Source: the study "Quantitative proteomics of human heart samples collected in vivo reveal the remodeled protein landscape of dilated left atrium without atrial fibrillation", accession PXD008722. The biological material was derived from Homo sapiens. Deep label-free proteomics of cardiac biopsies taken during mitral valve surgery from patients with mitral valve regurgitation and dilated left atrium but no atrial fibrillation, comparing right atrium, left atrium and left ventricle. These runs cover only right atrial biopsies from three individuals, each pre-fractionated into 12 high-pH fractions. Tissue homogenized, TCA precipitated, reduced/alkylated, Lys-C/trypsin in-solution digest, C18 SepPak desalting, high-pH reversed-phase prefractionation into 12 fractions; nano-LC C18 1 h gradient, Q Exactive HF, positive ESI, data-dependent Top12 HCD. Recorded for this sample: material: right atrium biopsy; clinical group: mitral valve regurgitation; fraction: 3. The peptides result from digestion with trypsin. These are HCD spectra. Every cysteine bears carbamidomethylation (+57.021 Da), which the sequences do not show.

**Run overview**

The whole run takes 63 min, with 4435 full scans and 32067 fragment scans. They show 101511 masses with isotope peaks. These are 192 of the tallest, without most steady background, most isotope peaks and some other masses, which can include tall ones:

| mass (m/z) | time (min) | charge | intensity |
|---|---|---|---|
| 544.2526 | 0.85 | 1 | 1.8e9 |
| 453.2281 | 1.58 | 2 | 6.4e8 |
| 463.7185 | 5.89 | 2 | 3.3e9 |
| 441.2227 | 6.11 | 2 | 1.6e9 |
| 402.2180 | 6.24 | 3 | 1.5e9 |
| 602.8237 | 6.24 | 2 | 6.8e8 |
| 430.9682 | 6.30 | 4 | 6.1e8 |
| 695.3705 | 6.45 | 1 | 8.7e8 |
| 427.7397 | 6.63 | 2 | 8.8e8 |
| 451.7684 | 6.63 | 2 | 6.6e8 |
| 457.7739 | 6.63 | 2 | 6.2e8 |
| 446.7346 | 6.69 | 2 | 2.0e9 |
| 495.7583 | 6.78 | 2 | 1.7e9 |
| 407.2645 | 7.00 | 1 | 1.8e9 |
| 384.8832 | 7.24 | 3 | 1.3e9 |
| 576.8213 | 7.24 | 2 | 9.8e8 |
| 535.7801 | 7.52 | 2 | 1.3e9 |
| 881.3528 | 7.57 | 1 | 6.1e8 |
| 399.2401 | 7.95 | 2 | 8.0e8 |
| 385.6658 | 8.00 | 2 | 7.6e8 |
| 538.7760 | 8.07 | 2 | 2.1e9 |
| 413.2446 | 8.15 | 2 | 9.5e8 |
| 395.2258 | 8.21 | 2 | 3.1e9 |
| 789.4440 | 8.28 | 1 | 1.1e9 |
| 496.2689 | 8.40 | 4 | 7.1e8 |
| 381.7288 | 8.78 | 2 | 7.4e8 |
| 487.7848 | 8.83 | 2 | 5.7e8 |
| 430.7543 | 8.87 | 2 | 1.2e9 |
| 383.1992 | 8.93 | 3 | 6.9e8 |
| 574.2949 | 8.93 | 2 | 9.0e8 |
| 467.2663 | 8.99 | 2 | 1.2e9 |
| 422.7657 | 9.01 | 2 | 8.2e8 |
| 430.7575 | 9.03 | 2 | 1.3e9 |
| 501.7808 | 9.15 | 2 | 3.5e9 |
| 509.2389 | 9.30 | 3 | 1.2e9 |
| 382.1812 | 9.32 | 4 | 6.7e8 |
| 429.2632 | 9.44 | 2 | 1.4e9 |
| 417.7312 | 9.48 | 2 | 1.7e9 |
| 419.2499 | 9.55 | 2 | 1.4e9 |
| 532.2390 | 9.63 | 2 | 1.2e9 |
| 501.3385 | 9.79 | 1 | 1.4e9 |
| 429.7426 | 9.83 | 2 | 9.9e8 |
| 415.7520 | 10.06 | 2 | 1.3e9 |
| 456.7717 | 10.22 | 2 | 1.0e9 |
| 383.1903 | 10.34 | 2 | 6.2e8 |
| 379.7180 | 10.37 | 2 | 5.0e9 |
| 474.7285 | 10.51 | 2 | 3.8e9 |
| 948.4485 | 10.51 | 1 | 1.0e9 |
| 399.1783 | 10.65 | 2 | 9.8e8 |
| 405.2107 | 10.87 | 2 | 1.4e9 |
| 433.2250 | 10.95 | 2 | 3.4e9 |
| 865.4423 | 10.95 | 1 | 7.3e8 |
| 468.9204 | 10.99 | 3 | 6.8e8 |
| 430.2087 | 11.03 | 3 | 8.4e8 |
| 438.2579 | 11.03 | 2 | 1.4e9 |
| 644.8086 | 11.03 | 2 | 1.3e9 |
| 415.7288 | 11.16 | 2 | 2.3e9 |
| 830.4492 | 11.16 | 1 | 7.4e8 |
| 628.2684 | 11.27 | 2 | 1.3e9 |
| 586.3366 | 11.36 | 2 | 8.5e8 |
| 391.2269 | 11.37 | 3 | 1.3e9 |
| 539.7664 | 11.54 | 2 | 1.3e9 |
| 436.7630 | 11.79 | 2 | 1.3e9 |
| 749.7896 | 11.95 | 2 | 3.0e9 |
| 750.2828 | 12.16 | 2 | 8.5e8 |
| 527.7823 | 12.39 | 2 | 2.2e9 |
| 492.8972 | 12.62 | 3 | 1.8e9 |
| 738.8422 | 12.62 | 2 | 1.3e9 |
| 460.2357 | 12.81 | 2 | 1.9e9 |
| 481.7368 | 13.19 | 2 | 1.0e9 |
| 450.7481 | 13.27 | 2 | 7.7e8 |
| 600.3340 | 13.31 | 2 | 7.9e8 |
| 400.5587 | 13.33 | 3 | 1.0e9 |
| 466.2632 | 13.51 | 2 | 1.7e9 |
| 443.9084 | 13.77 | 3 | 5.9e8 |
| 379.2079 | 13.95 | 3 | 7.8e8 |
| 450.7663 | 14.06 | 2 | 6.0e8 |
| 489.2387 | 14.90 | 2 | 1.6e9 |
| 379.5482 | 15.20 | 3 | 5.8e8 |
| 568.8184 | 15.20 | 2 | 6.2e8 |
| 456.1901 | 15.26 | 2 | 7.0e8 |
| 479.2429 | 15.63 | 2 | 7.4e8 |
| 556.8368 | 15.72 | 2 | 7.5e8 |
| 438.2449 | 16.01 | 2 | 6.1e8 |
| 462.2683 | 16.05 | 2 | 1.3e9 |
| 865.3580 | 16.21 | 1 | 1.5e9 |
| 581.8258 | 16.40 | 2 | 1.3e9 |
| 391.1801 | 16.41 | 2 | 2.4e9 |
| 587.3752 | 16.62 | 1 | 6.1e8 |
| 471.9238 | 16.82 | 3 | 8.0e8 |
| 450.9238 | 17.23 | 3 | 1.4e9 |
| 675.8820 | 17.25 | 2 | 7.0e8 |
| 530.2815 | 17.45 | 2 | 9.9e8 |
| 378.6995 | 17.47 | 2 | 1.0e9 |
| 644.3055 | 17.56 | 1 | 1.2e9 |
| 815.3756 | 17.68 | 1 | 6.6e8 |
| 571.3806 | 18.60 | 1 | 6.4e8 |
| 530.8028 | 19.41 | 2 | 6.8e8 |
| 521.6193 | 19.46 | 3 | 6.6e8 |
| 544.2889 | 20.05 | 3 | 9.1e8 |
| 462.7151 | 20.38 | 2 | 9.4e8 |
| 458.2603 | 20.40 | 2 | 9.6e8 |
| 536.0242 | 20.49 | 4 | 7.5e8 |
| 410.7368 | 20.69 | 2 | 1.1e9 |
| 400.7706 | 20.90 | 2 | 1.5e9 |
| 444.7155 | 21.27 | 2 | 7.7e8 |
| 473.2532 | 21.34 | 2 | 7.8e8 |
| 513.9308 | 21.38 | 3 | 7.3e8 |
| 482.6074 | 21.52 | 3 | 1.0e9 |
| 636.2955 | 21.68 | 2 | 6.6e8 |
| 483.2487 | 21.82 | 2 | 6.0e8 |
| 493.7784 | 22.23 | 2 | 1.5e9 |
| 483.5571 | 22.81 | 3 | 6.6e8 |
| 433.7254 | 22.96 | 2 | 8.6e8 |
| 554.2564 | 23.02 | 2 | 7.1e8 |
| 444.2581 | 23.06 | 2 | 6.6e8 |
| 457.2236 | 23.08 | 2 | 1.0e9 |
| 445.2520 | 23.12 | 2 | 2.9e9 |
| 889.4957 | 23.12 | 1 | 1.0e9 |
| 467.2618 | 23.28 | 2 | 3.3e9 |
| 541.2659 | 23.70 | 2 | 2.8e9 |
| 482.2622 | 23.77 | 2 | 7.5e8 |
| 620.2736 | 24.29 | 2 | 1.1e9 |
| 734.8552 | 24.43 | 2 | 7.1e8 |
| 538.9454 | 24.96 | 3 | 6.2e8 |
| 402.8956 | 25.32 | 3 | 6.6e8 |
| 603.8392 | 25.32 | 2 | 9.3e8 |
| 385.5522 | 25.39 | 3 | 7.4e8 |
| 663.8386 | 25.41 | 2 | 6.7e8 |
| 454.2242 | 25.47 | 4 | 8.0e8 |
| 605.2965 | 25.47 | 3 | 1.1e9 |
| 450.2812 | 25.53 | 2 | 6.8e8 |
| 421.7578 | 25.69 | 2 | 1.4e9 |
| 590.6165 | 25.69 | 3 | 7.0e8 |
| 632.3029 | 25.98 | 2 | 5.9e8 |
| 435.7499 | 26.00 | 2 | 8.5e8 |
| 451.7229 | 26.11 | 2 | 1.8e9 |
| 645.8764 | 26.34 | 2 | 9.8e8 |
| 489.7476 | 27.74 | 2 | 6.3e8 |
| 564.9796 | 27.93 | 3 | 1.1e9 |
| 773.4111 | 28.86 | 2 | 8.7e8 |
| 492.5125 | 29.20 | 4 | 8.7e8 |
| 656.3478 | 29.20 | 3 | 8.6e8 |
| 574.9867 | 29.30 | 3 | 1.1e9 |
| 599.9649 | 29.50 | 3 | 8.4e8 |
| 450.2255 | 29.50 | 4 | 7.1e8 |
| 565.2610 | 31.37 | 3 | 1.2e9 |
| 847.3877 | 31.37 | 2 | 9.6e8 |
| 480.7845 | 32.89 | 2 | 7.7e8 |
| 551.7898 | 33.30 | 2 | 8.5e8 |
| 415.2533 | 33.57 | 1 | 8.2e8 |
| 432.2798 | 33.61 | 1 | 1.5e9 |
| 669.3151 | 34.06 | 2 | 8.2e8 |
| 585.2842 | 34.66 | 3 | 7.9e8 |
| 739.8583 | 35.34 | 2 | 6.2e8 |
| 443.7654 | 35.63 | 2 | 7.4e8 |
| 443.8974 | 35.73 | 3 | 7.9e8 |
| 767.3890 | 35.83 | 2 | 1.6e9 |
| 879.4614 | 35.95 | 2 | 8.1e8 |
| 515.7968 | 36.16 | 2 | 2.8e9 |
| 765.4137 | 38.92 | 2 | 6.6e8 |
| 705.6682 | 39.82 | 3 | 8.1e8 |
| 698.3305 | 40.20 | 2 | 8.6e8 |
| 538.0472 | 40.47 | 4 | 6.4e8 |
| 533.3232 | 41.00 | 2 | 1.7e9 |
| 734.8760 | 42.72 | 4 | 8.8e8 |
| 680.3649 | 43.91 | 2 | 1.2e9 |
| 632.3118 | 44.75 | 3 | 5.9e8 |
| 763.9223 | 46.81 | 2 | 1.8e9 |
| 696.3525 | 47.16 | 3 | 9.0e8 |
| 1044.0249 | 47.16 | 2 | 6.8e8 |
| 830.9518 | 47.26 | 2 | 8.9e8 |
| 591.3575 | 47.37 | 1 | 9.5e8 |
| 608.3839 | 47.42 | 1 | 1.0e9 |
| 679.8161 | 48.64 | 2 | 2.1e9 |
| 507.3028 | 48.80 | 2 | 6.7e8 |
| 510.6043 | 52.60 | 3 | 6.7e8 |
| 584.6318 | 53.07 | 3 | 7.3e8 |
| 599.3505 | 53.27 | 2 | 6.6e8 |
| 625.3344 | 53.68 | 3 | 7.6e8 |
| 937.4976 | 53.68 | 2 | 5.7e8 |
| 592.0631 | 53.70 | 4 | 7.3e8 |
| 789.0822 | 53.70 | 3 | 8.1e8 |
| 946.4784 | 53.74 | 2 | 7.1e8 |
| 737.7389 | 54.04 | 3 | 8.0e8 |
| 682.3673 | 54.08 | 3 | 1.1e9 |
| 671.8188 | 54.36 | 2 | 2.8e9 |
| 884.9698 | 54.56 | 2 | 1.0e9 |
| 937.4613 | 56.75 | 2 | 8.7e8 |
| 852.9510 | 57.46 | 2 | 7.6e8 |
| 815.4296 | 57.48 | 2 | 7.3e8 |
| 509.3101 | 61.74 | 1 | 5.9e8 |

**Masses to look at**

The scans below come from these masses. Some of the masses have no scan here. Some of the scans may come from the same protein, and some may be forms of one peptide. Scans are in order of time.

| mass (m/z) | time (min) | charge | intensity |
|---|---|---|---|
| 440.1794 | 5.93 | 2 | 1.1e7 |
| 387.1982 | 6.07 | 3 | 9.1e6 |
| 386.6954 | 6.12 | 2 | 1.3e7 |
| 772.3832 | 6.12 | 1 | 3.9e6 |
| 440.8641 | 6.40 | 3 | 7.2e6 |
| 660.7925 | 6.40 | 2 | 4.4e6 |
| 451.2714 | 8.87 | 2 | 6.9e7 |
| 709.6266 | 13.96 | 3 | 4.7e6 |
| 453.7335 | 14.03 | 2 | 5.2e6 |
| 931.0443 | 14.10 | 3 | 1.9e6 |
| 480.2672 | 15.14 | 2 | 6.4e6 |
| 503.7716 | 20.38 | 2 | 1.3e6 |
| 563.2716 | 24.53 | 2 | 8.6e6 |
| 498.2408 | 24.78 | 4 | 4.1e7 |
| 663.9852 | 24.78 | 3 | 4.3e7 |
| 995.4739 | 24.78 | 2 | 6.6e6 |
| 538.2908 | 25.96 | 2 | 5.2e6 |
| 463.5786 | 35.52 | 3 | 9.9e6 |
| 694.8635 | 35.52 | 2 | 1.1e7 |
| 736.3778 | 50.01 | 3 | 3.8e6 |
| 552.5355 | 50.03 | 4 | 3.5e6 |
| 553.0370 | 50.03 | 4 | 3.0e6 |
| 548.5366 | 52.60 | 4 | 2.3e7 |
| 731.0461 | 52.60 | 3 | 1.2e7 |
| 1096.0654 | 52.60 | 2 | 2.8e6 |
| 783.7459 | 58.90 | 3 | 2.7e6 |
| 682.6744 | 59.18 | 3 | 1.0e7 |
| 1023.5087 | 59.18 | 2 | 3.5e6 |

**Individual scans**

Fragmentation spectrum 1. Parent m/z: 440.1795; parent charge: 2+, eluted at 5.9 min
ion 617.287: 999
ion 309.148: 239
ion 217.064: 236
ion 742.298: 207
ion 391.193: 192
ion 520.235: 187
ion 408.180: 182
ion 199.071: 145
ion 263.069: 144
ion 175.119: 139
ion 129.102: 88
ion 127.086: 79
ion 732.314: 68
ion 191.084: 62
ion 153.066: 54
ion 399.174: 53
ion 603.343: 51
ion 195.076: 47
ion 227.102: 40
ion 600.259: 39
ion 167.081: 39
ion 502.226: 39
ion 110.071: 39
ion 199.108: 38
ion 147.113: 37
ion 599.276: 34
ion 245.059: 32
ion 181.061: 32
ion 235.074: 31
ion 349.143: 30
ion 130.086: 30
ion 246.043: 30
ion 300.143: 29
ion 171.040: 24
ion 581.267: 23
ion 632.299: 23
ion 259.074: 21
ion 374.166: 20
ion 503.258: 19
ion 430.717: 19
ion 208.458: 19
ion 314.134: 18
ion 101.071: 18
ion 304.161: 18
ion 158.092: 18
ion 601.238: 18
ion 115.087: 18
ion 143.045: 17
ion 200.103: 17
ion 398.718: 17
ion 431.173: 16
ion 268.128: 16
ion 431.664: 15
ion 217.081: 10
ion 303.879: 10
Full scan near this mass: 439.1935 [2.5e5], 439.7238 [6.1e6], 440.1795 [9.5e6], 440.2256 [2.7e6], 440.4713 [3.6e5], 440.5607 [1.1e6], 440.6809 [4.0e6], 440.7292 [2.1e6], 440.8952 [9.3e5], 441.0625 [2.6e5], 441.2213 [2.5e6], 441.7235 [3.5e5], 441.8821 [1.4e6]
Assigned peaks: {"158.092": "y1-NH3", "175.119": "y1", "199.071": "b2-CH4SO", "199.108": "PE-CO internal", "217.081": "ES internal", "227.102": "PE internal", "235.074": "a2", "245.059": "b2-H2O", "263.069": "b2", "300.143": "y5-H2O²⁺", "304.161": "y2", "309.148": "y5²⁺", "314.134": "PES internal", "374.166": "y3-NH3", "391.193": "y3", "408.180": "parent-CH4SO²⁺", "431.173": "parent-H2O²⁺", "431.664": "parent-NH3²⁺", "502.226": "y4-H2O", "520.235": "y4", "599.276": "y5-H2O", "600.259": "y5-NH3", "617.287": "y5", "732.314": "y6"}
Best candidate: M[Oxidation]DPESER (very strong)
Source protein: Pre-B-cell leukemia transcription factor-interacting protein 1 (PBXIP1, Q96AQ6)

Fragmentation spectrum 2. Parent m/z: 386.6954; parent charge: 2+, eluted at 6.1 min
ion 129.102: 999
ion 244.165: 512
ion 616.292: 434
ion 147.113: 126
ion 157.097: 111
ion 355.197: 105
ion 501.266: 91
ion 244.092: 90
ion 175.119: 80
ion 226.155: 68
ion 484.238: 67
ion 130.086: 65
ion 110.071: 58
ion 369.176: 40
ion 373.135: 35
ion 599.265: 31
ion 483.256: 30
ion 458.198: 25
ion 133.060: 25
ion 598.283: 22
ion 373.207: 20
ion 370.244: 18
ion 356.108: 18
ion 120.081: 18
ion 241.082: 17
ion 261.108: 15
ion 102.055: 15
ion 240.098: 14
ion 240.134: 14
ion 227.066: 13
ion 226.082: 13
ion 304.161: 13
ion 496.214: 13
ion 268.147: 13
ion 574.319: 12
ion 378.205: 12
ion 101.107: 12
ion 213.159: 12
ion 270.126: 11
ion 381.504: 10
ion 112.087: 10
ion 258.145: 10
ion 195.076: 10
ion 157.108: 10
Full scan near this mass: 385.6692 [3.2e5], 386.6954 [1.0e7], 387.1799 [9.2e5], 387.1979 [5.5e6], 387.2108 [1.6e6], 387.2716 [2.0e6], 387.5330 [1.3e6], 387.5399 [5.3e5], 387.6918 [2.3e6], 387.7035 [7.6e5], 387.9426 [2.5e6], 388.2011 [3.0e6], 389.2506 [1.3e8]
Assigned peaks: {"101.107": "immonium K", "102.055": "immonium E", "129.102": "a2", "130.086": "y1-NH3", "147.113": "y1", "157.097": "b2", "226.155": "y2-H2O", "244.092": "DQ internal", "244.165": "y2", "355.197": "y3-H2O", "373.135": "DQE internal", "373.207": "y3", "483.256": "y4-H2O", "484.238": "y4-NH3", "501.266": "y4", "598.283": "y5-H2O", "599.265": "y5-NH3", "616.292": "y5"}
Best candidate: GVDQEPK (very strong)
Source protein: Cadherin-13 (CDH13, P55290)

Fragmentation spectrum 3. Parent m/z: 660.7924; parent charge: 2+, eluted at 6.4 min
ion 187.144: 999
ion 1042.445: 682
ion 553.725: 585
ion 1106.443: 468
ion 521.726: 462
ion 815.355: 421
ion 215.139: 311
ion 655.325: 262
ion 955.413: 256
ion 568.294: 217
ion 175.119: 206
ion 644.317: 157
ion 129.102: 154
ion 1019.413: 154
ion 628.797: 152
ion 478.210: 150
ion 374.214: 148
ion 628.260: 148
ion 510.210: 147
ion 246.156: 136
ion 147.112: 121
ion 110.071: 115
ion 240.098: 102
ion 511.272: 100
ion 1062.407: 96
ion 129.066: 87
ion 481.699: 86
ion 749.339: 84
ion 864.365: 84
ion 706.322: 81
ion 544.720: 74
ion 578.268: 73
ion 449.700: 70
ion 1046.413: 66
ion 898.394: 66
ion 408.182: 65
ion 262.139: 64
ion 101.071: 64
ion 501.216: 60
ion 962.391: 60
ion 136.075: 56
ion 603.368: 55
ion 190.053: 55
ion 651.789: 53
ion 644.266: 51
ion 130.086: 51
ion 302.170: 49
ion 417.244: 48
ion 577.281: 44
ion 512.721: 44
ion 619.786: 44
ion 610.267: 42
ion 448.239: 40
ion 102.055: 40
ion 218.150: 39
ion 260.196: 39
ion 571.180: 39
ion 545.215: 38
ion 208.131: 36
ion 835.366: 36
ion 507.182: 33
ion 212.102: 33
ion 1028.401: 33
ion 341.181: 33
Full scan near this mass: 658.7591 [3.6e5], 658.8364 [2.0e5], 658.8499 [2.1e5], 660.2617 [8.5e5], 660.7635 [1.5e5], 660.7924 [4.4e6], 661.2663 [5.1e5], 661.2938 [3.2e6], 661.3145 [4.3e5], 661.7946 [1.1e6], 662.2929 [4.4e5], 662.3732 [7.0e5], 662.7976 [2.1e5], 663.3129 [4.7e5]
Assigned peaks: {"101.071": "immonium Q", "110.071": "immonium H", "175.119": "y1", "187.144": "a2", "215.139": "b2", "246.156": "y2", "302.170": "b3", "341.181": "b4-H2O", "374.214": "y3", "408.182": "y7²⁺", "449.700": "y8-CH4SO²⁺", "478.210": "y9-CH4SO²⁺", "481.699": "y8²⁺", "510.210": "y9²⁺", "511.272": "y4", "521.726": "y10-CH4SO²⁺", "544.720": "y10-H2O²⁺", "545.215": "y10-NH3²⁺", "553.725": "y10²⁺", "568.294": "y5", "578.268": "y11-CH4SO²⁺", "610.267": "y11²⁺", "651.789": "parent-H2O²⁺", "655.325": "y6", "815.355": "y7", "898.394": "y8-CH4SO", "955.413": "y9-CH4SO", "962.391": "y8", "1019.413": "y9", "1042.445": "y10-CH4SO", "1106.443": "y10"}
Best candidate: TLSGM[Oxidation]CSGHQAR (very strong)
Source protein: Protein unc-45 homolog B (UNC45B, Q8IWX7)

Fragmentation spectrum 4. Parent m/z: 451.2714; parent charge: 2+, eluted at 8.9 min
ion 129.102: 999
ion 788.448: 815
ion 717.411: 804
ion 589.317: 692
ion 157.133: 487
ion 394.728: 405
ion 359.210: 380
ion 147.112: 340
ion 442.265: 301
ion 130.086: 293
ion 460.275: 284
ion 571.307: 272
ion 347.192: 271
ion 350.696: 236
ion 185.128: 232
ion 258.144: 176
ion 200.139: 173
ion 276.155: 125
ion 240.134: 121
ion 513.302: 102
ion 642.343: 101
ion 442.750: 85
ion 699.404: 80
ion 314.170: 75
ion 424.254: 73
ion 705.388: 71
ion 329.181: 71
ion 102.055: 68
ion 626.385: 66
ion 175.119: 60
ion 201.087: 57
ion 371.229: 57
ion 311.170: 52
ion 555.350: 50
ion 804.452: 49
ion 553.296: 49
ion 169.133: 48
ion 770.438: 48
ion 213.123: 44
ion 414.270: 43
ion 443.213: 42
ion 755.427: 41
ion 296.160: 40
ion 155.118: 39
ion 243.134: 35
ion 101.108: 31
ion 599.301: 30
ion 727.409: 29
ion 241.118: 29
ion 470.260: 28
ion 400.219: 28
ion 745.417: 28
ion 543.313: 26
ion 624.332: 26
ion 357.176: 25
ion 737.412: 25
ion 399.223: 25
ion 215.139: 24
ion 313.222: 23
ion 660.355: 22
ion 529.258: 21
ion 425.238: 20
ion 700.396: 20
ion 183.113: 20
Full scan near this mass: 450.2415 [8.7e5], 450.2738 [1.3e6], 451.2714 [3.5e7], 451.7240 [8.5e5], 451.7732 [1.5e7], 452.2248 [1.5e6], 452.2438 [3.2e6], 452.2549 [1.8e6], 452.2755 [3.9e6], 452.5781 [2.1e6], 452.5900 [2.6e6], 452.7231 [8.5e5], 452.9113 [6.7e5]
Assigned peaks: {"101.108": "immonium K", "102.055": "immonium E", "129.102": "y1-H2O", "130.086": "y1-NH3", "147.112": "y1", "157.133": "a2", "185.128": "b2", "200.139": "AK internal", "201.087": "AE internal", "213.123": "b4-NH3²⁺", "215.139": "EI-CO internal", "243.134": "EI internal", "258.144": "y2-H2O", "276.155": "y2", "296.160": "EIA-H2O internal", "313.222": "b3", "314.170": "EIA internal", "329.181": "y3-H2O", "347.192": "y3", "350.696": "y6-NH3²⁺", "359.210": "y6²⁺", "371.229": "KEI internal", "394.728": "y7²⁺", "414.270": "a4", "424.254": "b4-H2O", "425.238": "b4-NH3", "442.265": "b4", "443.213": "EIAE internal", "460.275": "y4", "555.350": "b5", "571.307": "y5-H2O", "589.317": "y5", "626.385": "b6", "699.404": "y6-H2O", "717.411": "y6", "737.412": "b7-H2O", "755.427": "b7", "770.438": "y7-H2O", "788.448": "y7"}
Best candidate: LAKEIAEK (very strong)
Source protein: NADH dehydrogenase [ubiquinone] 1 alpha subcomplex subunit 10, mitochondrial (NDUFA10, O95299)

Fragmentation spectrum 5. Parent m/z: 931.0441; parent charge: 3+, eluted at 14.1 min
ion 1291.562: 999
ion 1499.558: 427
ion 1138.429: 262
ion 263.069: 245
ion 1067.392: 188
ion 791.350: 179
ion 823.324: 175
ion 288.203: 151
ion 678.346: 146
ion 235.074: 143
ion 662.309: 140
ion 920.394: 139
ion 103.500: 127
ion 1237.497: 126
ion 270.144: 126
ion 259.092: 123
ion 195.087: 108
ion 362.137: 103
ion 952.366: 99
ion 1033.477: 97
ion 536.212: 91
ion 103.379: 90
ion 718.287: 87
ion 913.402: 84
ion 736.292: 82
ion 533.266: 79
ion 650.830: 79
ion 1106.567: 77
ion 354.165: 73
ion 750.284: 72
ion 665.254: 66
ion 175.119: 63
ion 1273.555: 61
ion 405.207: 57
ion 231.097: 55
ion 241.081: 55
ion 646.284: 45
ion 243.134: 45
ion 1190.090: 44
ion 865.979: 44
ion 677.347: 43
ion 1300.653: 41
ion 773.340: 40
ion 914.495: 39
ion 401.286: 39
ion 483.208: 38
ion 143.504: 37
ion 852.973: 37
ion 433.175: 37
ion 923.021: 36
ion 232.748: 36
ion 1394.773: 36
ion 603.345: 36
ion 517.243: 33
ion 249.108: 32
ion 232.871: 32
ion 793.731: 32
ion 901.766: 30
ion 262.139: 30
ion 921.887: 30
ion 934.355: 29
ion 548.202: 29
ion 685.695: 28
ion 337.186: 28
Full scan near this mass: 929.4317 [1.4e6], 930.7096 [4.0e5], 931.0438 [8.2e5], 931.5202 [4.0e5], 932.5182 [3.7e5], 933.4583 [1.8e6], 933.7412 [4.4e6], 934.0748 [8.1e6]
Assigned peaks: none
Best candidate: no reliable match

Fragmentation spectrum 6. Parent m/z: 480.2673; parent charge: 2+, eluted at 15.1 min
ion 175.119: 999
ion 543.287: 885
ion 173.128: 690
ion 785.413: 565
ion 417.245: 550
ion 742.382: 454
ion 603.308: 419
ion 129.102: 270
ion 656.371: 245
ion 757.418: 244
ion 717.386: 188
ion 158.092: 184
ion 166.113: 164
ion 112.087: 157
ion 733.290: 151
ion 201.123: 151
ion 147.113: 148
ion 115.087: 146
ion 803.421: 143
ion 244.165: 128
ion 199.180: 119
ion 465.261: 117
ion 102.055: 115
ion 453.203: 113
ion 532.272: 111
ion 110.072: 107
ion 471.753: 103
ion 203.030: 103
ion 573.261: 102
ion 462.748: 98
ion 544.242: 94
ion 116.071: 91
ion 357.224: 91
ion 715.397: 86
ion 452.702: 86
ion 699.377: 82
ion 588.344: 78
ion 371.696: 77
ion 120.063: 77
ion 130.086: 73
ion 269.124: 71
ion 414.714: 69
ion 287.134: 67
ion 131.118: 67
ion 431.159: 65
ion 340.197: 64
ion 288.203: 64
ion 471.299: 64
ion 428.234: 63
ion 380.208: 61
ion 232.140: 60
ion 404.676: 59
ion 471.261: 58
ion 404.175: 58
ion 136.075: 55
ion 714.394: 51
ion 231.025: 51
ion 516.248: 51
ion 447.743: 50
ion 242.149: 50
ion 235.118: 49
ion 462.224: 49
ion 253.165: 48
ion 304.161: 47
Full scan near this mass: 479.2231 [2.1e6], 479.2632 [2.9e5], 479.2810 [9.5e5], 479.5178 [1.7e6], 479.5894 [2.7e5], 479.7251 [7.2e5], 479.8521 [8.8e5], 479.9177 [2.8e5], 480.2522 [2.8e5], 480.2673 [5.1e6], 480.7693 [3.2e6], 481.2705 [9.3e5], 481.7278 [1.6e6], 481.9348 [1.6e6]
Assigned peaks: {"102.055": "immonium E", "112.087": "immonium R-NH3", "158.092": "y1-NH3", "173.128": "a2", "175.119": "y1", "201.123": "b2", "287.134": "y2-NH3", "304.161": "y2", "340.197": "b3-NH3", "357.224": "b3", "371.696": "y6-NH3²⁺", "380.208": "y6²⁺", "417.245": "y3", "428.234": "y7-NH3²⁺", "471.261": "parent-H2O²⁺", "471.753": "parent-NH3²⁺", "532.272": "y4", "543.287": "b5", "603.308": "y5", "656.371": "b6", "742.382": "y6-NH3", "757.418": "a7", "785.413": "b7"}
Best candidate: SLRADIER (very strong)
Source protein: Plasmalemma vesicle-associated protein (PLVAP, Q9BX97)

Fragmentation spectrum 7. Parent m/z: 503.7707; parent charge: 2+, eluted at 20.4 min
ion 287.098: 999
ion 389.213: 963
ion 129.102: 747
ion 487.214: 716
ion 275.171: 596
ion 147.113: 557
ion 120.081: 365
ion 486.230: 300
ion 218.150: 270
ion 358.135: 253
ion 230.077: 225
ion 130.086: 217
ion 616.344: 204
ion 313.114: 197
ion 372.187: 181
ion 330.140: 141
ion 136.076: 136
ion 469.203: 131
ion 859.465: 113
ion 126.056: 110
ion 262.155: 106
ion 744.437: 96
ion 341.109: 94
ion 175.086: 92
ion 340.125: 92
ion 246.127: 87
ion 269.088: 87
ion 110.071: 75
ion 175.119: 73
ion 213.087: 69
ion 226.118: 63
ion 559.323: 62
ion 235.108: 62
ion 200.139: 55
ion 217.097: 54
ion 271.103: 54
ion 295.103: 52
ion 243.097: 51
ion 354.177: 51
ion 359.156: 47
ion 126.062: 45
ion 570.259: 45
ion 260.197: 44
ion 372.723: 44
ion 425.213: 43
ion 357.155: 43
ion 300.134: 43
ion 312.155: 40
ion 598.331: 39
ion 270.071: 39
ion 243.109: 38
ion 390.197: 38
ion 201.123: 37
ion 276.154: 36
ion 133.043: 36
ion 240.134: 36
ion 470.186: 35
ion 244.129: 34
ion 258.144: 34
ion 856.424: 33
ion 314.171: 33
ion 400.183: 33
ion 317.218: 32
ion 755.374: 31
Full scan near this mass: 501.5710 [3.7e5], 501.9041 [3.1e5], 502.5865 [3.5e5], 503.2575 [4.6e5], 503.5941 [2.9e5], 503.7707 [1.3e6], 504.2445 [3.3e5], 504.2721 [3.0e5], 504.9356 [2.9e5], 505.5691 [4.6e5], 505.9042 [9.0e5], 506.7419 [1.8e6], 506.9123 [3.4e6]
Assigned peaks: {"120.081": "immonium F", "129.102": "y1-H2O", "130.086": "y1-NH3", "147.113": "y1", "235.108": "a2", "260.197": "y2", "372.723": "y6²⁺", "559.323": "y4", "616.344": "y5", "744.437": "y6", "859.465": "y7"}
Best candidate: FDKGPW[Oxidation]LK (moderate); else FDKGP[Oxidation]WLK (very weak)
The site of the modification is ambiguous.
Source protein: NADH dehydrogenase [ubiquinone] 1 alpha subcomplex subunit 10, mitochondrial (NDUFA10, O95299), if the peptide is right

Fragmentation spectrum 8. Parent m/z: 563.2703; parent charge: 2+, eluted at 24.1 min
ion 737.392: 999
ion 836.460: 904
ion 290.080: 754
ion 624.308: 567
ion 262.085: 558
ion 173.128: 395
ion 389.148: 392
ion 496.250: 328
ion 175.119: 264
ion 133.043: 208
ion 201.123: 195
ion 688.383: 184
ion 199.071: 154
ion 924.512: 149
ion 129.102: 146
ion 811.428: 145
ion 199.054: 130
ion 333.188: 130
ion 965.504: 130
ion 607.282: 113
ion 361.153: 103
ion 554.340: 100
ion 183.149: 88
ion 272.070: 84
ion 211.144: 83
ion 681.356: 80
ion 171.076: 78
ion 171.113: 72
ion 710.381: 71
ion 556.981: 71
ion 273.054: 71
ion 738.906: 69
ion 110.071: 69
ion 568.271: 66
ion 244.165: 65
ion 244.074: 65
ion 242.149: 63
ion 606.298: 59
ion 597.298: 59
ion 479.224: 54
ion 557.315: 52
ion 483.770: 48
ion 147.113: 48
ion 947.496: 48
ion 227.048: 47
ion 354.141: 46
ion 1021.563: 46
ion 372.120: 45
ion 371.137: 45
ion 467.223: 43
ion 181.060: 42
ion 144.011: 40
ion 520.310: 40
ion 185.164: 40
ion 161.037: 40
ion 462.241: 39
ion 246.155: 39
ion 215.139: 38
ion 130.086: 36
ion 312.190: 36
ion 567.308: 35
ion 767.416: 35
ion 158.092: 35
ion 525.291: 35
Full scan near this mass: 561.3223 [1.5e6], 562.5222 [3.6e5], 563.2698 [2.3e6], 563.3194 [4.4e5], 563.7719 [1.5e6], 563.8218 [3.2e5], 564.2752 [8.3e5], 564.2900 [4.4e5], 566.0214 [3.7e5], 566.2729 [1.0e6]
Assigned peaks: {"133.043": "a1", "158.092": "y1-NH3", "175.119": "y1", "242.149": "LQ internal", "246.155": "y2", "262.085": "a2", "272.070": "b2-H2O", "290.080": "b2", "333.188": "y3", "361.153": "a3", "371.137": "b3-H2O", "389.148": "b3", "479.224": "y4-NH3", "496.250": "y4", "606.298": "y5-H2O", "607.282": "y5-NH3", "624.308": "y5", "737.392": "y6", "836.460": "y7", "947.496": "y8-H2O", "965.504": "y8"}
Best candidate: CEVLQYSAR (very strong)
Source protein: NADH dehydrogenase [ubiquinone] 1 alpha subcomplex subunit 10, mitochondrial (NDUFA10, O95299)

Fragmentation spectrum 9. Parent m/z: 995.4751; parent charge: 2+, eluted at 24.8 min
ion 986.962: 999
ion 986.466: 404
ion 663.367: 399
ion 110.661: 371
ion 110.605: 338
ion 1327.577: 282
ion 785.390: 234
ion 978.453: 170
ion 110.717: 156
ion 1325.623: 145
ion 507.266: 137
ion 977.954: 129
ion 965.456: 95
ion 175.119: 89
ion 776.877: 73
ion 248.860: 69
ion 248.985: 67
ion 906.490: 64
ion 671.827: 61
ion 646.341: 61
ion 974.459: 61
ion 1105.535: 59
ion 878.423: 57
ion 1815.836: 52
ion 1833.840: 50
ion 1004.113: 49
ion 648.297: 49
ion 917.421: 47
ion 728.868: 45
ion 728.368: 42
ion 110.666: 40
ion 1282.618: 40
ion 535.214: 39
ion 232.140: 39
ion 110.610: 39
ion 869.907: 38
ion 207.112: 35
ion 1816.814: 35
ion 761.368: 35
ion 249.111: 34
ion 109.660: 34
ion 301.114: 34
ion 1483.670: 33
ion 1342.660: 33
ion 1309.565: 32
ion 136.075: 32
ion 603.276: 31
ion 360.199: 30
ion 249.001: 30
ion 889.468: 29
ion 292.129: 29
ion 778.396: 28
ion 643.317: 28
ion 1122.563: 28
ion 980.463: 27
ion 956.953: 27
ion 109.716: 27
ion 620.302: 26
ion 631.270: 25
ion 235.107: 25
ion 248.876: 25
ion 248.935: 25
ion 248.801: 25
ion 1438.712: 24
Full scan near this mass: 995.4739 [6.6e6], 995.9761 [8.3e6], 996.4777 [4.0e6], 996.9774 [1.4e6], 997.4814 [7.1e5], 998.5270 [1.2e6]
Assigned peaks: {"136.075": "immonium Y", "175.119": "y1", "207.112": "a2", "232.140": "y2", "235.107": "b2", "292.129": "b3", "301.114": "GEN internal", "360.199": "y3", "507.266": "y4", "535.214": "b5", "620.302": "a6", "631.270": "b6-NH3", "643.317": "y10²⁺", "646.341": "y5-NH3", "648.297": "b6", "663.367": "y5", "671.827": "y11²⁺", "728.368": "y12²⁺", "728.868": "y12²⁺+i", "761.368": "y6-NH3", "776.877": "y13-NH3²⁺", "778.396": "y6", "785.390": "y13²⁺", "869.907": "y15-NH3²⁺", "878.423": "y15²⁺", "889.468": "y7-NH3", "906.490": "y7", "986.466": "parent-H2O²⁺", "986.962": "parent-NH3²⁺", "1105.535": "y9-NH3", "1122.563": "y9", "1309.565": "b12-H2O", "1325.623": "y11-NH3", "1327.577": "b12", "1438.712": "y12-NH3", "1483.670": "b13", "1815.836": "b16"}
Best candidate: AYGENIGYSEKDRFQGR (very strong)
Source protein: Sodium/potassium-transporting ATPase subunit beta-1 (ATP1B1, P05026)

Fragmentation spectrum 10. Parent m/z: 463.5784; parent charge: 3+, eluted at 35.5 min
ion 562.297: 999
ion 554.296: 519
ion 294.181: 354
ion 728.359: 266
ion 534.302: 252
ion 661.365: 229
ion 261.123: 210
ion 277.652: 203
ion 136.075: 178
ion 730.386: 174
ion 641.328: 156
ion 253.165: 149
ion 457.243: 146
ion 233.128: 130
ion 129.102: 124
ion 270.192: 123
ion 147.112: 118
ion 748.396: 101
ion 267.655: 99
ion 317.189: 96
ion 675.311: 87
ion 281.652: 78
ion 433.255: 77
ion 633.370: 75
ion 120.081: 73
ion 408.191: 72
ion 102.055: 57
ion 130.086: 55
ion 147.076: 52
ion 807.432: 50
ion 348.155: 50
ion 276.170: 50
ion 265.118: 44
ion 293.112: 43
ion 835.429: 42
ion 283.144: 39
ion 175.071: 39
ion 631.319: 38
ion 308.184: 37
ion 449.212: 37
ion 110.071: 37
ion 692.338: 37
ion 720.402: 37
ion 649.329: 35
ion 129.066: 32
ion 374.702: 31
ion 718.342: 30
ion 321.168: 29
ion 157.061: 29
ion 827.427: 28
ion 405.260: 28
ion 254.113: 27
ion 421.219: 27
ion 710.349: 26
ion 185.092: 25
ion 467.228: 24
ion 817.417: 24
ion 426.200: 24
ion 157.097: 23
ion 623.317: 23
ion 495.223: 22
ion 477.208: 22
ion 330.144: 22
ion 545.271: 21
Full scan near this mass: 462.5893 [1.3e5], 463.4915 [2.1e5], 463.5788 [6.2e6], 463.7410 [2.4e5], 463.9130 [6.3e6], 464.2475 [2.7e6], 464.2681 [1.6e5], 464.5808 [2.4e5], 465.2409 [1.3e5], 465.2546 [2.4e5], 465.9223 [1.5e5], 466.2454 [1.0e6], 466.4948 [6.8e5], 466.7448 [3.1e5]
Assigned peaks: {"102.055": "immonium E", "120.081": "immonium F", "129.102": "y1-H2O", "130.086": "y1-NH3", "136.075": "immonium Y", "147.076": "SS-CO internal", "147.112": "y1", "157.061": "SS-H2O internal", "157.097": "SP-CO internal", "175.071": "SS internal", "185.092": "SP internal", "233.128": "PY-CO internal", "253.165": "b2-NH3", "261.123": "PY internal", "265.118": "YE-CO internal", "270.192": "b2", "276.170": "y2-H2O", "277.652": "y4²⁺", "281.652": "b4²⁺", "293.112": "YE internal", "294.181": "y2", "321.168": "y5²⁺", "330.144": "SPY-H2O internal", "348.155": "SPY internal", "374.702": "b6²⁺", "405.260": "a3", "408.191": "PYF internal", "433.255": "b3", "449.212": "RYE internal", "457.243": "y3", "495.223": "SPYF internal", "534.302": "a4", "545.271": "b4-NH3", "554.296": "y4", "562.297": "b4", "623.317": "y5-H2O", "633.370": "a5", "641.328": "y5", "661.365": "b5", "710.349": "y6-H2O", "720.402": "a6", "728.359": "y6", "730.386": "b6-H2O", "748.396": "b6", "807.432": "a7", "817.417": "b7-H2O", "827.427": "y7", "835.429": "b7"}
Best candidate: LRYEVSSPYFK (very strong)
Source protein: Cadherin-13 (CDH13, P55290)

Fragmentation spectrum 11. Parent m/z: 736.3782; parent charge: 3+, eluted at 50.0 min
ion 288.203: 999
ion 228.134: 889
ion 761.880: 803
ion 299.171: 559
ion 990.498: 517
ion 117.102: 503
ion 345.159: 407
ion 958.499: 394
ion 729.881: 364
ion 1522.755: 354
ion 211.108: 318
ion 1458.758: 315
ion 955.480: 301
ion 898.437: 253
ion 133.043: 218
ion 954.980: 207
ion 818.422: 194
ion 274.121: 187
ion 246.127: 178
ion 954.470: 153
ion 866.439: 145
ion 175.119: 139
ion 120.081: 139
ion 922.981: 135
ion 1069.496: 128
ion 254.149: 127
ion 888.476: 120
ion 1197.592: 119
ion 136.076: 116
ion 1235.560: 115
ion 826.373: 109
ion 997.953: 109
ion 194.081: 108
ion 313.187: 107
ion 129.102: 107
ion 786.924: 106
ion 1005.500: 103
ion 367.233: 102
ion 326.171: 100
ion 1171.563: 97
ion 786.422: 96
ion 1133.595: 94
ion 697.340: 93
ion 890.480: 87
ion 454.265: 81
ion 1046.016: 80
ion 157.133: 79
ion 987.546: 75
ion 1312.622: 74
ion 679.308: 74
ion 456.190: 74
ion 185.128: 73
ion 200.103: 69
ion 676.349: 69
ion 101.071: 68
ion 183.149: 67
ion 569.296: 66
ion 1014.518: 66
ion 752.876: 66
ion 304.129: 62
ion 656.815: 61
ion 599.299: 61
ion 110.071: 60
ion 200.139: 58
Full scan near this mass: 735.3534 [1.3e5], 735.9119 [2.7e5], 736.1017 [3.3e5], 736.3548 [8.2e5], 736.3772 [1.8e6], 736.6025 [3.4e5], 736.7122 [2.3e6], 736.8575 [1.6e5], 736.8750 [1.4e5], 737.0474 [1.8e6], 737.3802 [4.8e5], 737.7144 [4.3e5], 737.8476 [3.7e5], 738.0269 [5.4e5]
Assigned peaks: {"101.071": "immonium Q", "120.081": "immonium F", "133.043": "immonium C(cam)", "157.133": "AL-CO internal", "175.119": "y1", "185.128": "AL internal", "200.103": "QA internal", "200.139": "a2", "211.108": "b2-NH3", "228.134": "b2", "246.127": "LC-CO internal", "274.121": "LC internal", "288.203": "y2", "299.171": "b3", "313.187": "QAL internal", "326.171": "PLD internal", "345.159": "ALC internal", "454.265": "PLDK internal", "569.296": "PLDKD internal", "599.299": "y9²⁺", "656.815": "y10²⁺", "679.308": "y5", "729.881": "y12-CH4SO²⁺", "752.876": "y12-H2O²⁺", "761.880": "y12²⁺", "786.422": "y13-CH4SO²⁺", "786.924": "y13-CH4SO²⁺+i", "818.422": "y13²⁺", "826.373": "y6", "866.439": "y14-CH4SO²⁺", "898.437": "y14²⁺", "922.981": "y15-CH4SO²⁺", "954.470": "y7", "954.980": "y15²⁺", "955.480": "y15²⁺+i", "958.499": "y16-CH4SO²⁺", "990.498": "y16²⁺", "1005.500": "y8-CH4SO", "1046.016": "y17-NH3²⁺", "1069.496": "y8", "1133.595": "y9-CH4SO", "1197.592": "y9", "1312.622": "y10", "1458.758": "y12-CH4SO", "1522.755": "y12"}
Best candidate: VQALCLPLDKDKFEM[Oxidation]DLR (very strong)
Source protein: Plasmalemma vesicle-associated protein (PLVAP, Q9BX97)

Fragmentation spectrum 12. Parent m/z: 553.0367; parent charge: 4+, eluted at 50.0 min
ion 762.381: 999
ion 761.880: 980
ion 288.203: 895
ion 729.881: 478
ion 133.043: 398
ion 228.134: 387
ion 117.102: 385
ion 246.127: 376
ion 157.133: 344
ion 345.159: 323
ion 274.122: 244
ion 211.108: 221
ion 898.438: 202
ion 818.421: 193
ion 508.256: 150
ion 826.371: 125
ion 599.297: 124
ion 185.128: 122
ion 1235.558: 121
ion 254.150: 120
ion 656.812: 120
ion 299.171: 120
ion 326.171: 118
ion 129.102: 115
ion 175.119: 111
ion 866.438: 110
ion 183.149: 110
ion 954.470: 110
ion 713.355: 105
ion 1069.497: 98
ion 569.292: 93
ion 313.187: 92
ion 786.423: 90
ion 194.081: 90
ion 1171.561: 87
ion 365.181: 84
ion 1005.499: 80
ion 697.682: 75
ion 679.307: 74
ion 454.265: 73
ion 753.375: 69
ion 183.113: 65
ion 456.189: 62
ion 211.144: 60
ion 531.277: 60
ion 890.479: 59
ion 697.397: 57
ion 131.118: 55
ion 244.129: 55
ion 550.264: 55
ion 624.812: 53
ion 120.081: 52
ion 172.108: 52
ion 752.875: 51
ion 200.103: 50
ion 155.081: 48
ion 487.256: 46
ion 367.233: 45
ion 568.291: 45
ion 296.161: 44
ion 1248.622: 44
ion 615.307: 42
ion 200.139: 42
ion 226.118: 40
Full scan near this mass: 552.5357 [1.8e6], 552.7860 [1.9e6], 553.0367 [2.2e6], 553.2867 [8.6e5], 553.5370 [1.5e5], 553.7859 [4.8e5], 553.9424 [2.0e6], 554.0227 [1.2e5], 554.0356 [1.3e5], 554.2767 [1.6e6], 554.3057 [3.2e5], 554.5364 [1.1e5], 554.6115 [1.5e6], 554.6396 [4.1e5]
Assigned peaks: {"120.081": "immonium F", "133.043": "immonium C(cam)", "157.133": "AL-CO internal", "172.108": "QA-CO internal", "175.119": "y1", "183.149": "LP-CO internal", "185.128": "AL internal", "200.103": "QA internal", "200.139": "a2", "211.108": "b2-NH3", "211.144": "LP internal", "228.134": "b2", "244.129": "DK internal", "246.127": "LC-CO internal", "274.122": "LC internal", "288.203": "y2", "299.171": "b3", "313.187": "QAL internal", "326.171": "PLD internal", "345.159": "ALC internal", "454.265": "PLDK internal", "508.256": "y12³⁺", "550.264": "y4", "569.292": "PLDKD internal", "599.297": "y9²⁺", "615.307": "y5-CH4SO", "624.812": "y10-CH4SO²⁺", "656.812": "y10²⁺", "679.307": "y5", "713.355": "y11²⁺", "729.881": "y12-CH4SO²⁺", "752.875": "y12-H2O²⁺", "753.375": "y12-NH3²⁺", "761.880": "y12²⁺", "762.381": "y6-CH4SO", "786.423": "y13-CH4SO²⁺", "818.421": "y13²⁺", "826.371": "y6", "866.438": "y14-CH4SO²⁺", "898.438": "y14²⁺", "954.470": "y7", "1005.499": "y8-CH4SO", "1069.497": "y8", "1248.622": "y10-CH4SO"}
Best candidate: VQALCLPLDKDKFEM[Oxidation]DLR picked at isotope +2 (very strong)
Source protein: Plasmalemma vesicle-associated protein (PLVAP, Q9BX97)

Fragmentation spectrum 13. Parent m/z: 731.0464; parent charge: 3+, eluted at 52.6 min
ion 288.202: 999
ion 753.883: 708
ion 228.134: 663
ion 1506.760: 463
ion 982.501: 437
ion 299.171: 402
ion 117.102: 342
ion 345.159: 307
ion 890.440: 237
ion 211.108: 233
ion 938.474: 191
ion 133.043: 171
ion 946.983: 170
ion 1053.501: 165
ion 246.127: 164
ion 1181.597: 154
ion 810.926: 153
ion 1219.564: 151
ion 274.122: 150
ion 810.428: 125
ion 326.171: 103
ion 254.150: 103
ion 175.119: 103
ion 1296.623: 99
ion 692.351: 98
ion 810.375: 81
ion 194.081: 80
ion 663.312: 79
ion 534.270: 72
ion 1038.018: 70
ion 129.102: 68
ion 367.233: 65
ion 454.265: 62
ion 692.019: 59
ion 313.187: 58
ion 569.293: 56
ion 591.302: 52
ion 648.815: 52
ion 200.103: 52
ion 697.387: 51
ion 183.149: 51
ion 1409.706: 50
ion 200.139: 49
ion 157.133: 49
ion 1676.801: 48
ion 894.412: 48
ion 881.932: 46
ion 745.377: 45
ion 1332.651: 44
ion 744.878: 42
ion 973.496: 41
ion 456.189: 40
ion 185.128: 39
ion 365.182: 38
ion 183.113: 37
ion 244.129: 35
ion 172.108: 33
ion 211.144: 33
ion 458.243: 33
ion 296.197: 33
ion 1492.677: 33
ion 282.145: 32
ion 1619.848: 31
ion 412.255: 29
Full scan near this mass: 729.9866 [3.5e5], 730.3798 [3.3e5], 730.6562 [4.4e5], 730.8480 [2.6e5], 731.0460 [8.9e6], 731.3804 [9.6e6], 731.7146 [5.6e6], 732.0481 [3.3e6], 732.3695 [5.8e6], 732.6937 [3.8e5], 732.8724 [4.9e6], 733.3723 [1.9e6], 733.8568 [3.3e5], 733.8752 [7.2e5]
Against scan 11, this peptide measures about 16.00 Da lighter. The peaks in common include scan 11's b2, b3, y1 and y2. Shifted by that mass: that scan's y5 to 663.312, y6 to 810.375, y7 to 938.474, y8 to 1053.501, y9 to 1181.597.
Assigned peaks: {"133.043": "immonium C(cam)", "157.133": "AL-CO internal", "172.108": "QA-CO internal", "175.119": "y1", "183.149": "LP-CO internal", "185.128": "AL internal", "200.103": "QA internal", "200.139": "a2", "211.108": "b2-NH3", "211.144": "LP internal", "228.134": "b2", "244.129": "DK internal", "246.127": "LC-CO internal", "274.122": "LC internal", "282.145": "b3-NH3", "288.202": "y2", "299.171": "b3", "313.187": "QAL internal", "326.171": "PLD internal", "345.159": "ALC internal", "412.255": "b4", "454.265": "PLDK internal", "458.243": "ALCL internal", "534.270": "y4", "569.293": "PLDKD internal", "591.302": "y9²⁺", "648.815": "y10²⁺", "663.312": "y5", "697.387": "PLDKDK internal", "744.878": "y12-H2O²⁺", "745.377": "y12-NH3²⁺", "753.883": "y12²⁺", "810.375": "y6", "810.428": "y13²⁺", "810.926": "y13²⁺+i", "881.932": "y14-NH3²⁺", "890.440": "y14²⁺", "938.474": "y7", "946.983": "y15²⁺", "973.496": "y16-H2O²⁺", "982.501": "y16²⁺", "1038.018": "y17-NH3²⁺", "1053.501": "y8", "1181.597": "y9", "1296.623": "y10", "1409.706": "y11", "1506.760": "y12", "1619.848": "y13"}
Best candidate: VQALCLPLDKDKFEMDLR (very strong)
Source protein: Plasmalemma vesicle-associated protein (PLVAP, Q9BX97)

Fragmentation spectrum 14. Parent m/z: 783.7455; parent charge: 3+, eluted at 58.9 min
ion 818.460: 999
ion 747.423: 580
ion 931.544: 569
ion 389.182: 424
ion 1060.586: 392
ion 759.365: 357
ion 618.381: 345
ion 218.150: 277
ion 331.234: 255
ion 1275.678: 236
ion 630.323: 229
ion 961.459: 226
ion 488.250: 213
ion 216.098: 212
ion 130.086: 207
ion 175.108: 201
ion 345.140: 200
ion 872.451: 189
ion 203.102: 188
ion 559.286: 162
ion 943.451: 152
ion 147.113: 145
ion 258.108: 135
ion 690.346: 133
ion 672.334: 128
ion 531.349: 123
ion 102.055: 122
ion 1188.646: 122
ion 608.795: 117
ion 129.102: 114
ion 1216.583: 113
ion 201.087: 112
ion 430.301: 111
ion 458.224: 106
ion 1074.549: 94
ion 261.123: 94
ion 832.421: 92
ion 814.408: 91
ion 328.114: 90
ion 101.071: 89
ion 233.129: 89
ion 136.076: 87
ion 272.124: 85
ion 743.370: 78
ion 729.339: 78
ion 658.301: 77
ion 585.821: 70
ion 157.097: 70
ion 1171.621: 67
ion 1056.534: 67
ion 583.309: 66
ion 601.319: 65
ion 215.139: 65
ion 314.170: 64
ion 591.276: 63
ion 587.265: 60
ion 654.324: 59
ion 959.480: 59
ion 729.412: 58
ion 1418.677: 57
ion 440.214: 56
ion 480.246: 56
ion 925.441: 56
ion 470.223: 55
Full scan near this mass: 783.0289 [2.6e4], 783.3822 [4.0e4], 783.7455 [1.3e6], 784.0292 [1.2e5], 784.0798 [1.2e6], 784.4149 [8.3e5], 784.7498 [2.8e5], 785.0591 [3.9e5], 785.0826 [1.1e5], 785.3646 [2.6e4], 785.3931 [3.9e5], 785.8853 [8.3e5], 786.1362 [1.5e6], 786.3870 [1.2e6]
Assigned peaks: {"101.071": "immonium Q", "102.055": "immonium E", "129.102": "y1-H2O", "130.086": "y1-NH3", "136.076": "immonium Y", "147.113": "y1", "175.108": "a2", "201.087": "AE internal", "203.102": "b2", "216.098": "SQ internal", "218.150": "y2", "233.129": "PY-CO internal", "258.108": "QE internal", "261.123": "PY internal", "272.124": "AAE internal", "314.170": "AEI internal", "331.234": "y3", "345.140": "SQE internal", "389.182": "PYQ internal", "430.301": "y4", "458.224": "EISQ internal", "488.250": "PYQV internal", "531.349": "y5", "559.286": "PYQVA internal", "585.821": "y11-H2O²⁺", "591.276": "b5", "618.381": "y6", "630.323": "PYQVAA internal", "672.334": "b6-H2O", "690.346": "b6", "729.412": "y7-H2O", "743.370": "b7-H2O", "747.423": "y7", "814.408": "b8-H2O", "818.460": "y8", "832.421": "b8", "931.544": "y9", "943.451": "b9-H2O", "961.459": "b9", "1056.534": "b10-H2O", "1060.586": "y10", "1074.549": "b10", "1171.621": "y11-NH3", "1188.646": "y11", "1275.678": "y12", "1418.677": "b13"}
Best candidate: TTPYQVAAEISQELAESTVIAK (very strong)
Source protein: Threonine--tRNA ligase 2, cytoplasmic (TARS3, A2RTX5)

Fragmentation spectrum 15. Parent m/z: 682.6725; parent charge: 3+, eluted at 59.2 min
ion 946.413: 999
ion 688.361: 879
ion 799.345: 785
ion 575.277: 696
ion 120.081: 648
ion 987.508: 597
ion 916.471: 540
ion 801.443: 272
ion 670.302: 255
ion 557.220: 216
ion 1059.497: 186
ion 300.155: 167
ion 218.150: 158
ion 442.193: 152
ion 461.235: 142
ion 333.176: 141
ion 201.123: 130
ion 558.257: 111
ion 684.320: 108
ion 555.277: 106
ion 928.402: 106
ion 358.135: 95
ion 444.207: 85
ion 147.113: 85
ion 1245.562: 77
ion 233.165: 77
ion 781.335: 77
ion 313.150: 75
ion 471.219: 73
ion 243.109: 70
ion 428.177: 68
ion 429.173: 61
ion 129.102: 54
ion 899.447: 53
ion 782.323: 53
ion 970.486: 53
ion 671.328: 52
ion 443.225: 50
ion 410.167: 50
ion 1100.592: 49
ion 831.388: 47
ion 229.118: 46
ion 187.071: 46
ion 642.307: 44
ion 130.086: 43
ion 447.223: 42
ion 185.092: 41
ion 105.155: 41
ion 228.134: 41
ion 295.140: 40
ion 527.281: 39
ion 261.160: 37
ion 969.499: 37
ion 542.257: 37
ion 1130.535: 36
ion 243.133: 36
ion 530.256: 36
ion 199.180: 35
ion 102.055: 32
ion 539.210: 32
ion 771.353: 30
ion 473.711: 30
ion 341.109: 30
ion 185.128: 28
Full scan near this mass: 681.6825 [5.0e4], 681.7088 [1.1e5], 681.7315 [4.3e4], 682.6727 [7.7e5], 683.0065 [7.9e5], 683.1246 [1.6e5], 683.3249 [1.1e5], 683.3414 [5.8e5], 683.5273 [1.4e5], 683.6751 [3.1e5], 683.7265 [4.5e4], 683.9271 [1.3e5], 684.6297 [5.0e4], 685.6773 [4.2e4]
Assigned peaks: {"102.055": "immonium E", "120.081": "immonium F", "129.102": "y1-H2O", "130.086": "y1-NH3", "147.113": "y1", "185.092": "a2", "185.128": "IA internal", "187.071": "AD internal", "201.123": "y2-NH3", "218.150": "y2", "228.134": "LN internal", "229.118": "DI internal", "233.165": "FI-CO internal", "243.109": "NQ internal", "243.133": "EL internal", "261.160": "FI internal", "295.140": "PSQ-H2O internal", "300.155": "IAD internal", "313.150": "PSQ internal", "333.176": "y3", "358.135": "NQD internal", "410.167": "b4-H2O", "428.177": "b4", "429.173": "NQDA internal", "442.193": "PSQE internal", "443.225": "y4-H2O", "444.207": "y4-NH3", "447.223": "FIAD internal", "461.235": "y4", "471.219": "LNQD internal", "539.210": "b5-H2O", "555.277": "PSQEL internal", "557.220": "b5", "575.277": "y5", "642.307": "a6", "670.302": "b6", "684.320": "PSQELE internal", "688.361": "y6", "771.353": "a7", "781.335": "b7-H2O", "782.323": "b7-NH3", "799.345": "b7", "801.443": "y7", "899.447": "y8-NH3", "916.471": "y8", "928.402": "b8-H2O", "946.413": "b8", "969.499": "y9-H2O", "970.486": "y9-NH3", "987.508": "y9", "1059.497": "b9", "1100.592": "y10", "1130.535": "b10", "1245.562": "b11"}
Best candidate: DPSQELEFIADILNQDAK (very strong)
Source protein: Protein farnesyltransferase/geranylgeranyltransferase type-1 subunit alpha (FNTA, P49354)

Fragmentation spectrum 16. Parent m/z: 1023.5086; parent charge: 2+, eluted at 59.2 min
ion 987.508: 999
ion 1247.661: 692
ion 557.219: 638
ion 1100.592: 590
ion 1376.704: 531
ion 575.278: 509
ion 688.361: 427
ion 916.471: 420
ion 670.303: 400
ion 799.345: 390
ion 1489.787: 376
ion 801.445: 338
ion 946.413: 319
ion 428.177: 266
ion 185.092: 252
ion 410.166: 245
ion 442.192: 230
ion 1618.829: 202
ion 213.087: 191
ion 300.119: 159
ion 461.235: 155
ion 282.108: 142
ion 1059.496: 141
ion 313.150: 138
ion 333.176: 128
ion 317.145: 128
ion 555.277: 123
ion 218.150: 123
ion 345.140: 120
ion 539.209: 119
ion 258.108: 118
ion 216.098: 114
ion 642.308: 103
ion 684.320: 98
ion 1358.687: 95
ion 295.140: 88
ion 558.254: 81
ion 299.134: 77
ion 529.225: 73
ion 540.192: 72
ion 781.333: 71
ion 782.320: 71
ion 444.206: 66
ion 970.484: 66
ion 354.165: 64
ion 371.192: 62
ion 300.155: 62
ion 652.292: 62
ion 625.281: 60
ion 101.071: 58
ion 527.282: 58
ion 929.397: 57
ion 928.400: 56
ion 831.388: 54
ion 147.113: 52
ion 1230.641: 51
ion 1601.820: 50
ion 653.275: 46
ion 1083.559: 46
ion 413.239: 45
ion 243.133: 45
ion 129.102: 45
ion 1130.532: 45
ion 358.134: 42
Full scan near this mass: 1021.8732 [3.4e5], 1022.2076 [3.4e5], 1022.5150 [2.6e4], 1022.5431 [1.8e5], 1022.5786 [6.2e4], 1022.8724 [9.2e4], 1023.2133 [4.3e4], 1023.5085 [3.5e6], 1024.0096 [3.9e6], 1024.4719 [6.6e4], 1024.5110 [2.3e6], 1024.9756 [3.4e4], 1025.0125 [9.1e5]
Same neutral mass as scan 15, at another charge and at about the same time. The peaks in common include scan 15's y3, y4, y5, y6, y7, y8, y9 and y10.
Assigned peaks: {"101.071": "immonium Q", "129.102": "y1-H2O", "147.113": "y1", "185.092": "a2", "213.087": "b2", "216.098": "SQ internal", "218.150": "y2", "243.133": "EL internal", "258.108": "QE internal", "282.108": "b3-H2O", "295.140": "PSQ-H2O internal", "300.119": "b3", "300.155": "IAD internal", "313.150": "PSQ internal", "333.176": "y3", "345.140": "SQE internal", "358.134": "NQD internal", "371.192": "QEL internal", "410.166": "b4-H2O", "413.239": "IADI internal", "428.177": "b4", "442.192": "PSQE internal", "444.206": "y4-NH3", "461.235": "y4", "529.225": "a5", "539.209": "b5-H2O", "540.192": "b5-NH3", "555.277": "PSQEL internal", "557.219": "b5", "558.254": "y5-NH3", "575.278": "y5", "642.308": "a6", "652.292": "b6-H2O", "653.275": "b6-NH3", "670.303": "b6", "684.320": "PSQELE internal", "688.361": "y6", "781.333": "b7-H2O", "782.320": "b7-NH3", "799.345": "b7", "801.445": "y7", "916.471": "y8", "928.400": "b8-H2O", "929.397": "b8-H2O+i", "946.413": "b8", "970.484": "y9-NH3", "987.508": "y9", "1059.496": "b9", "1083.559": "y10-NH3", "1100.592": "y10", "1130.532": "b10", "1230.641": "y11-NH3", "1247.661": "y11", "1358.687": "y12-H2O", "1376.704": "y12", "1489.787": "y13", "1618.829": "y14"}
Best candidate: DPSQELEFIADILNQDAK (very strong)
Source protein: Protein farnesyltransferase/geranylgeranyltransferase type-1 subunit alpha (FNTA, P49354)

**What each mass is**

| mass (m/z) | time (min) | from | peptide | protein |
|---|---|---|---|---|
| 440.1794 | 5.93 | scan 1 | M[Oxidation]DPESER | PBXIP1 |
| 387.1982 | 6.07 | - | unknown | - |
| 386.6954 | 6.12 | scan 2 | GVDQEPK | CDH13 |
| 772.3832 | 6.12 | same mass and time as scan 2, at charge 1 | GVDQEPK | CDH13 |
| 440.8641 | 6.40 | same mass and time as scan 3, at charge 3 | TLSGM[Oxidation]CSGHQAR | UNC45B |
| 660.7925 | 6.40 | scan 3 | TLSGM[Oxidation]CSGHQAR | UNC45B |
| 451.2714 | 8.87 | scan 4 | LAKEIAEK | NDUFA10 |
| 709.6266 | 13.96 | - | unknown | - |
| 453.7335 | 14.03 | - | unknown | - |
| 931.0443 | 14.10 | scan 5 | unknown | - |
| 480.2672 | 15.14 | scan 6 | SLRADIER | PLVAP |
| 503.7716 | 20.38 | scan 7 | FDKGPW[Oxidation]LK (uncertain) | NDUFA10, if the peptide is right |
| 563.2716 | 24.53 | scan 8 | CEVLQYSAR | NDUFA10 |
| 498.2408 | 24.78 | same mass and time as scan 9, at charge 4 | AYGENIGYSEKDRFQGR | ATP1B1 |
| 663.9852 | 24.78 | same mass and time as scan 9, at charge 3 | AYGENIGYSEKDRFQGR | ATP1B1 |
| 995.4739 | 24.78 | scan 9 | AYGENIGYSEKDRFQGR | ATP1B1 |
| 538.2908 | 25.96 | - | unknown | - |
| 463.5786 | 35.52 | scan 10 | LRYEVSSPYFK | CDH13 |
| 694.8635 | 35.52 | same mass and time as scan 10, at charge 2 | LRYEVSSPYFK | CDH13 |
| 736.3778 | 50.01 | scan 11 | VQALCLPLDKDKFEM[Oxidation]DLR | PLVAP |
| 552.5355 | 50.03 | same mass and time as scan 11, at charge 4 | VQALCLPLDKDKFEM[Oxidation]DLR | PLVAP |
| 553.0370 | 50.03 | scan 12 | VQALCLPLDKDKFEM[Oxidation]DLR picked at isotope +2 | PLVAP |
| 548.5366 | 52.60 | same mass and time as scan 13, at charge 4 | VQALCLPLDKDKFEMDLR | PLVAP |
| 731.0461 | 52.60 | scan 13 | VQALCLPLDKDKFEMDLR | PLVAP |
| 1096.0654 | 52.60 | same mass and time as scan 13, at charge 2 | VQALCLPLDKDKFEMDLR | PLVAP |
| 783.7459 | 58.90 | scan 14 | TTPYQVAAEISQELAESTVIAK | TARS3 |
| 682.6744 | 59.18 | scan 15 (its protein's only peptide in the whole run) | DPSQELEFIADILNQDAK | FNTA (rests on one peptide) |
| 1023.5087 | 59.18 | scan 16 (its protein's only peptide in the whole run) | DPSQELEFIADILNQDAK | FNTA (rests on one peptide) |

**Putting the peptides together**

- Scans 2 and 10: 2 peptides of Cadherin-13 (CDH13, P55290). These scans cover residues 64-74 and 179-185 of its 713 residues.
- Scans 4 and 8: 2 peptides of NADH dehydrogenase [ubiquinone] 1 alpha subcomplex subunit 10, mitochondrial (NDUFA10, O95299). These scans cover residues 73-80 and 253-261 of its 355 residues. Scan 7 may belong here too.
- Scans 6, 11, 12 and 13: 2 peptides of Plasmalemma vesicle-associated protein (PLVAP, Q9BX97). These scans cover residues 221-238 and 289-296 of its 442 residues.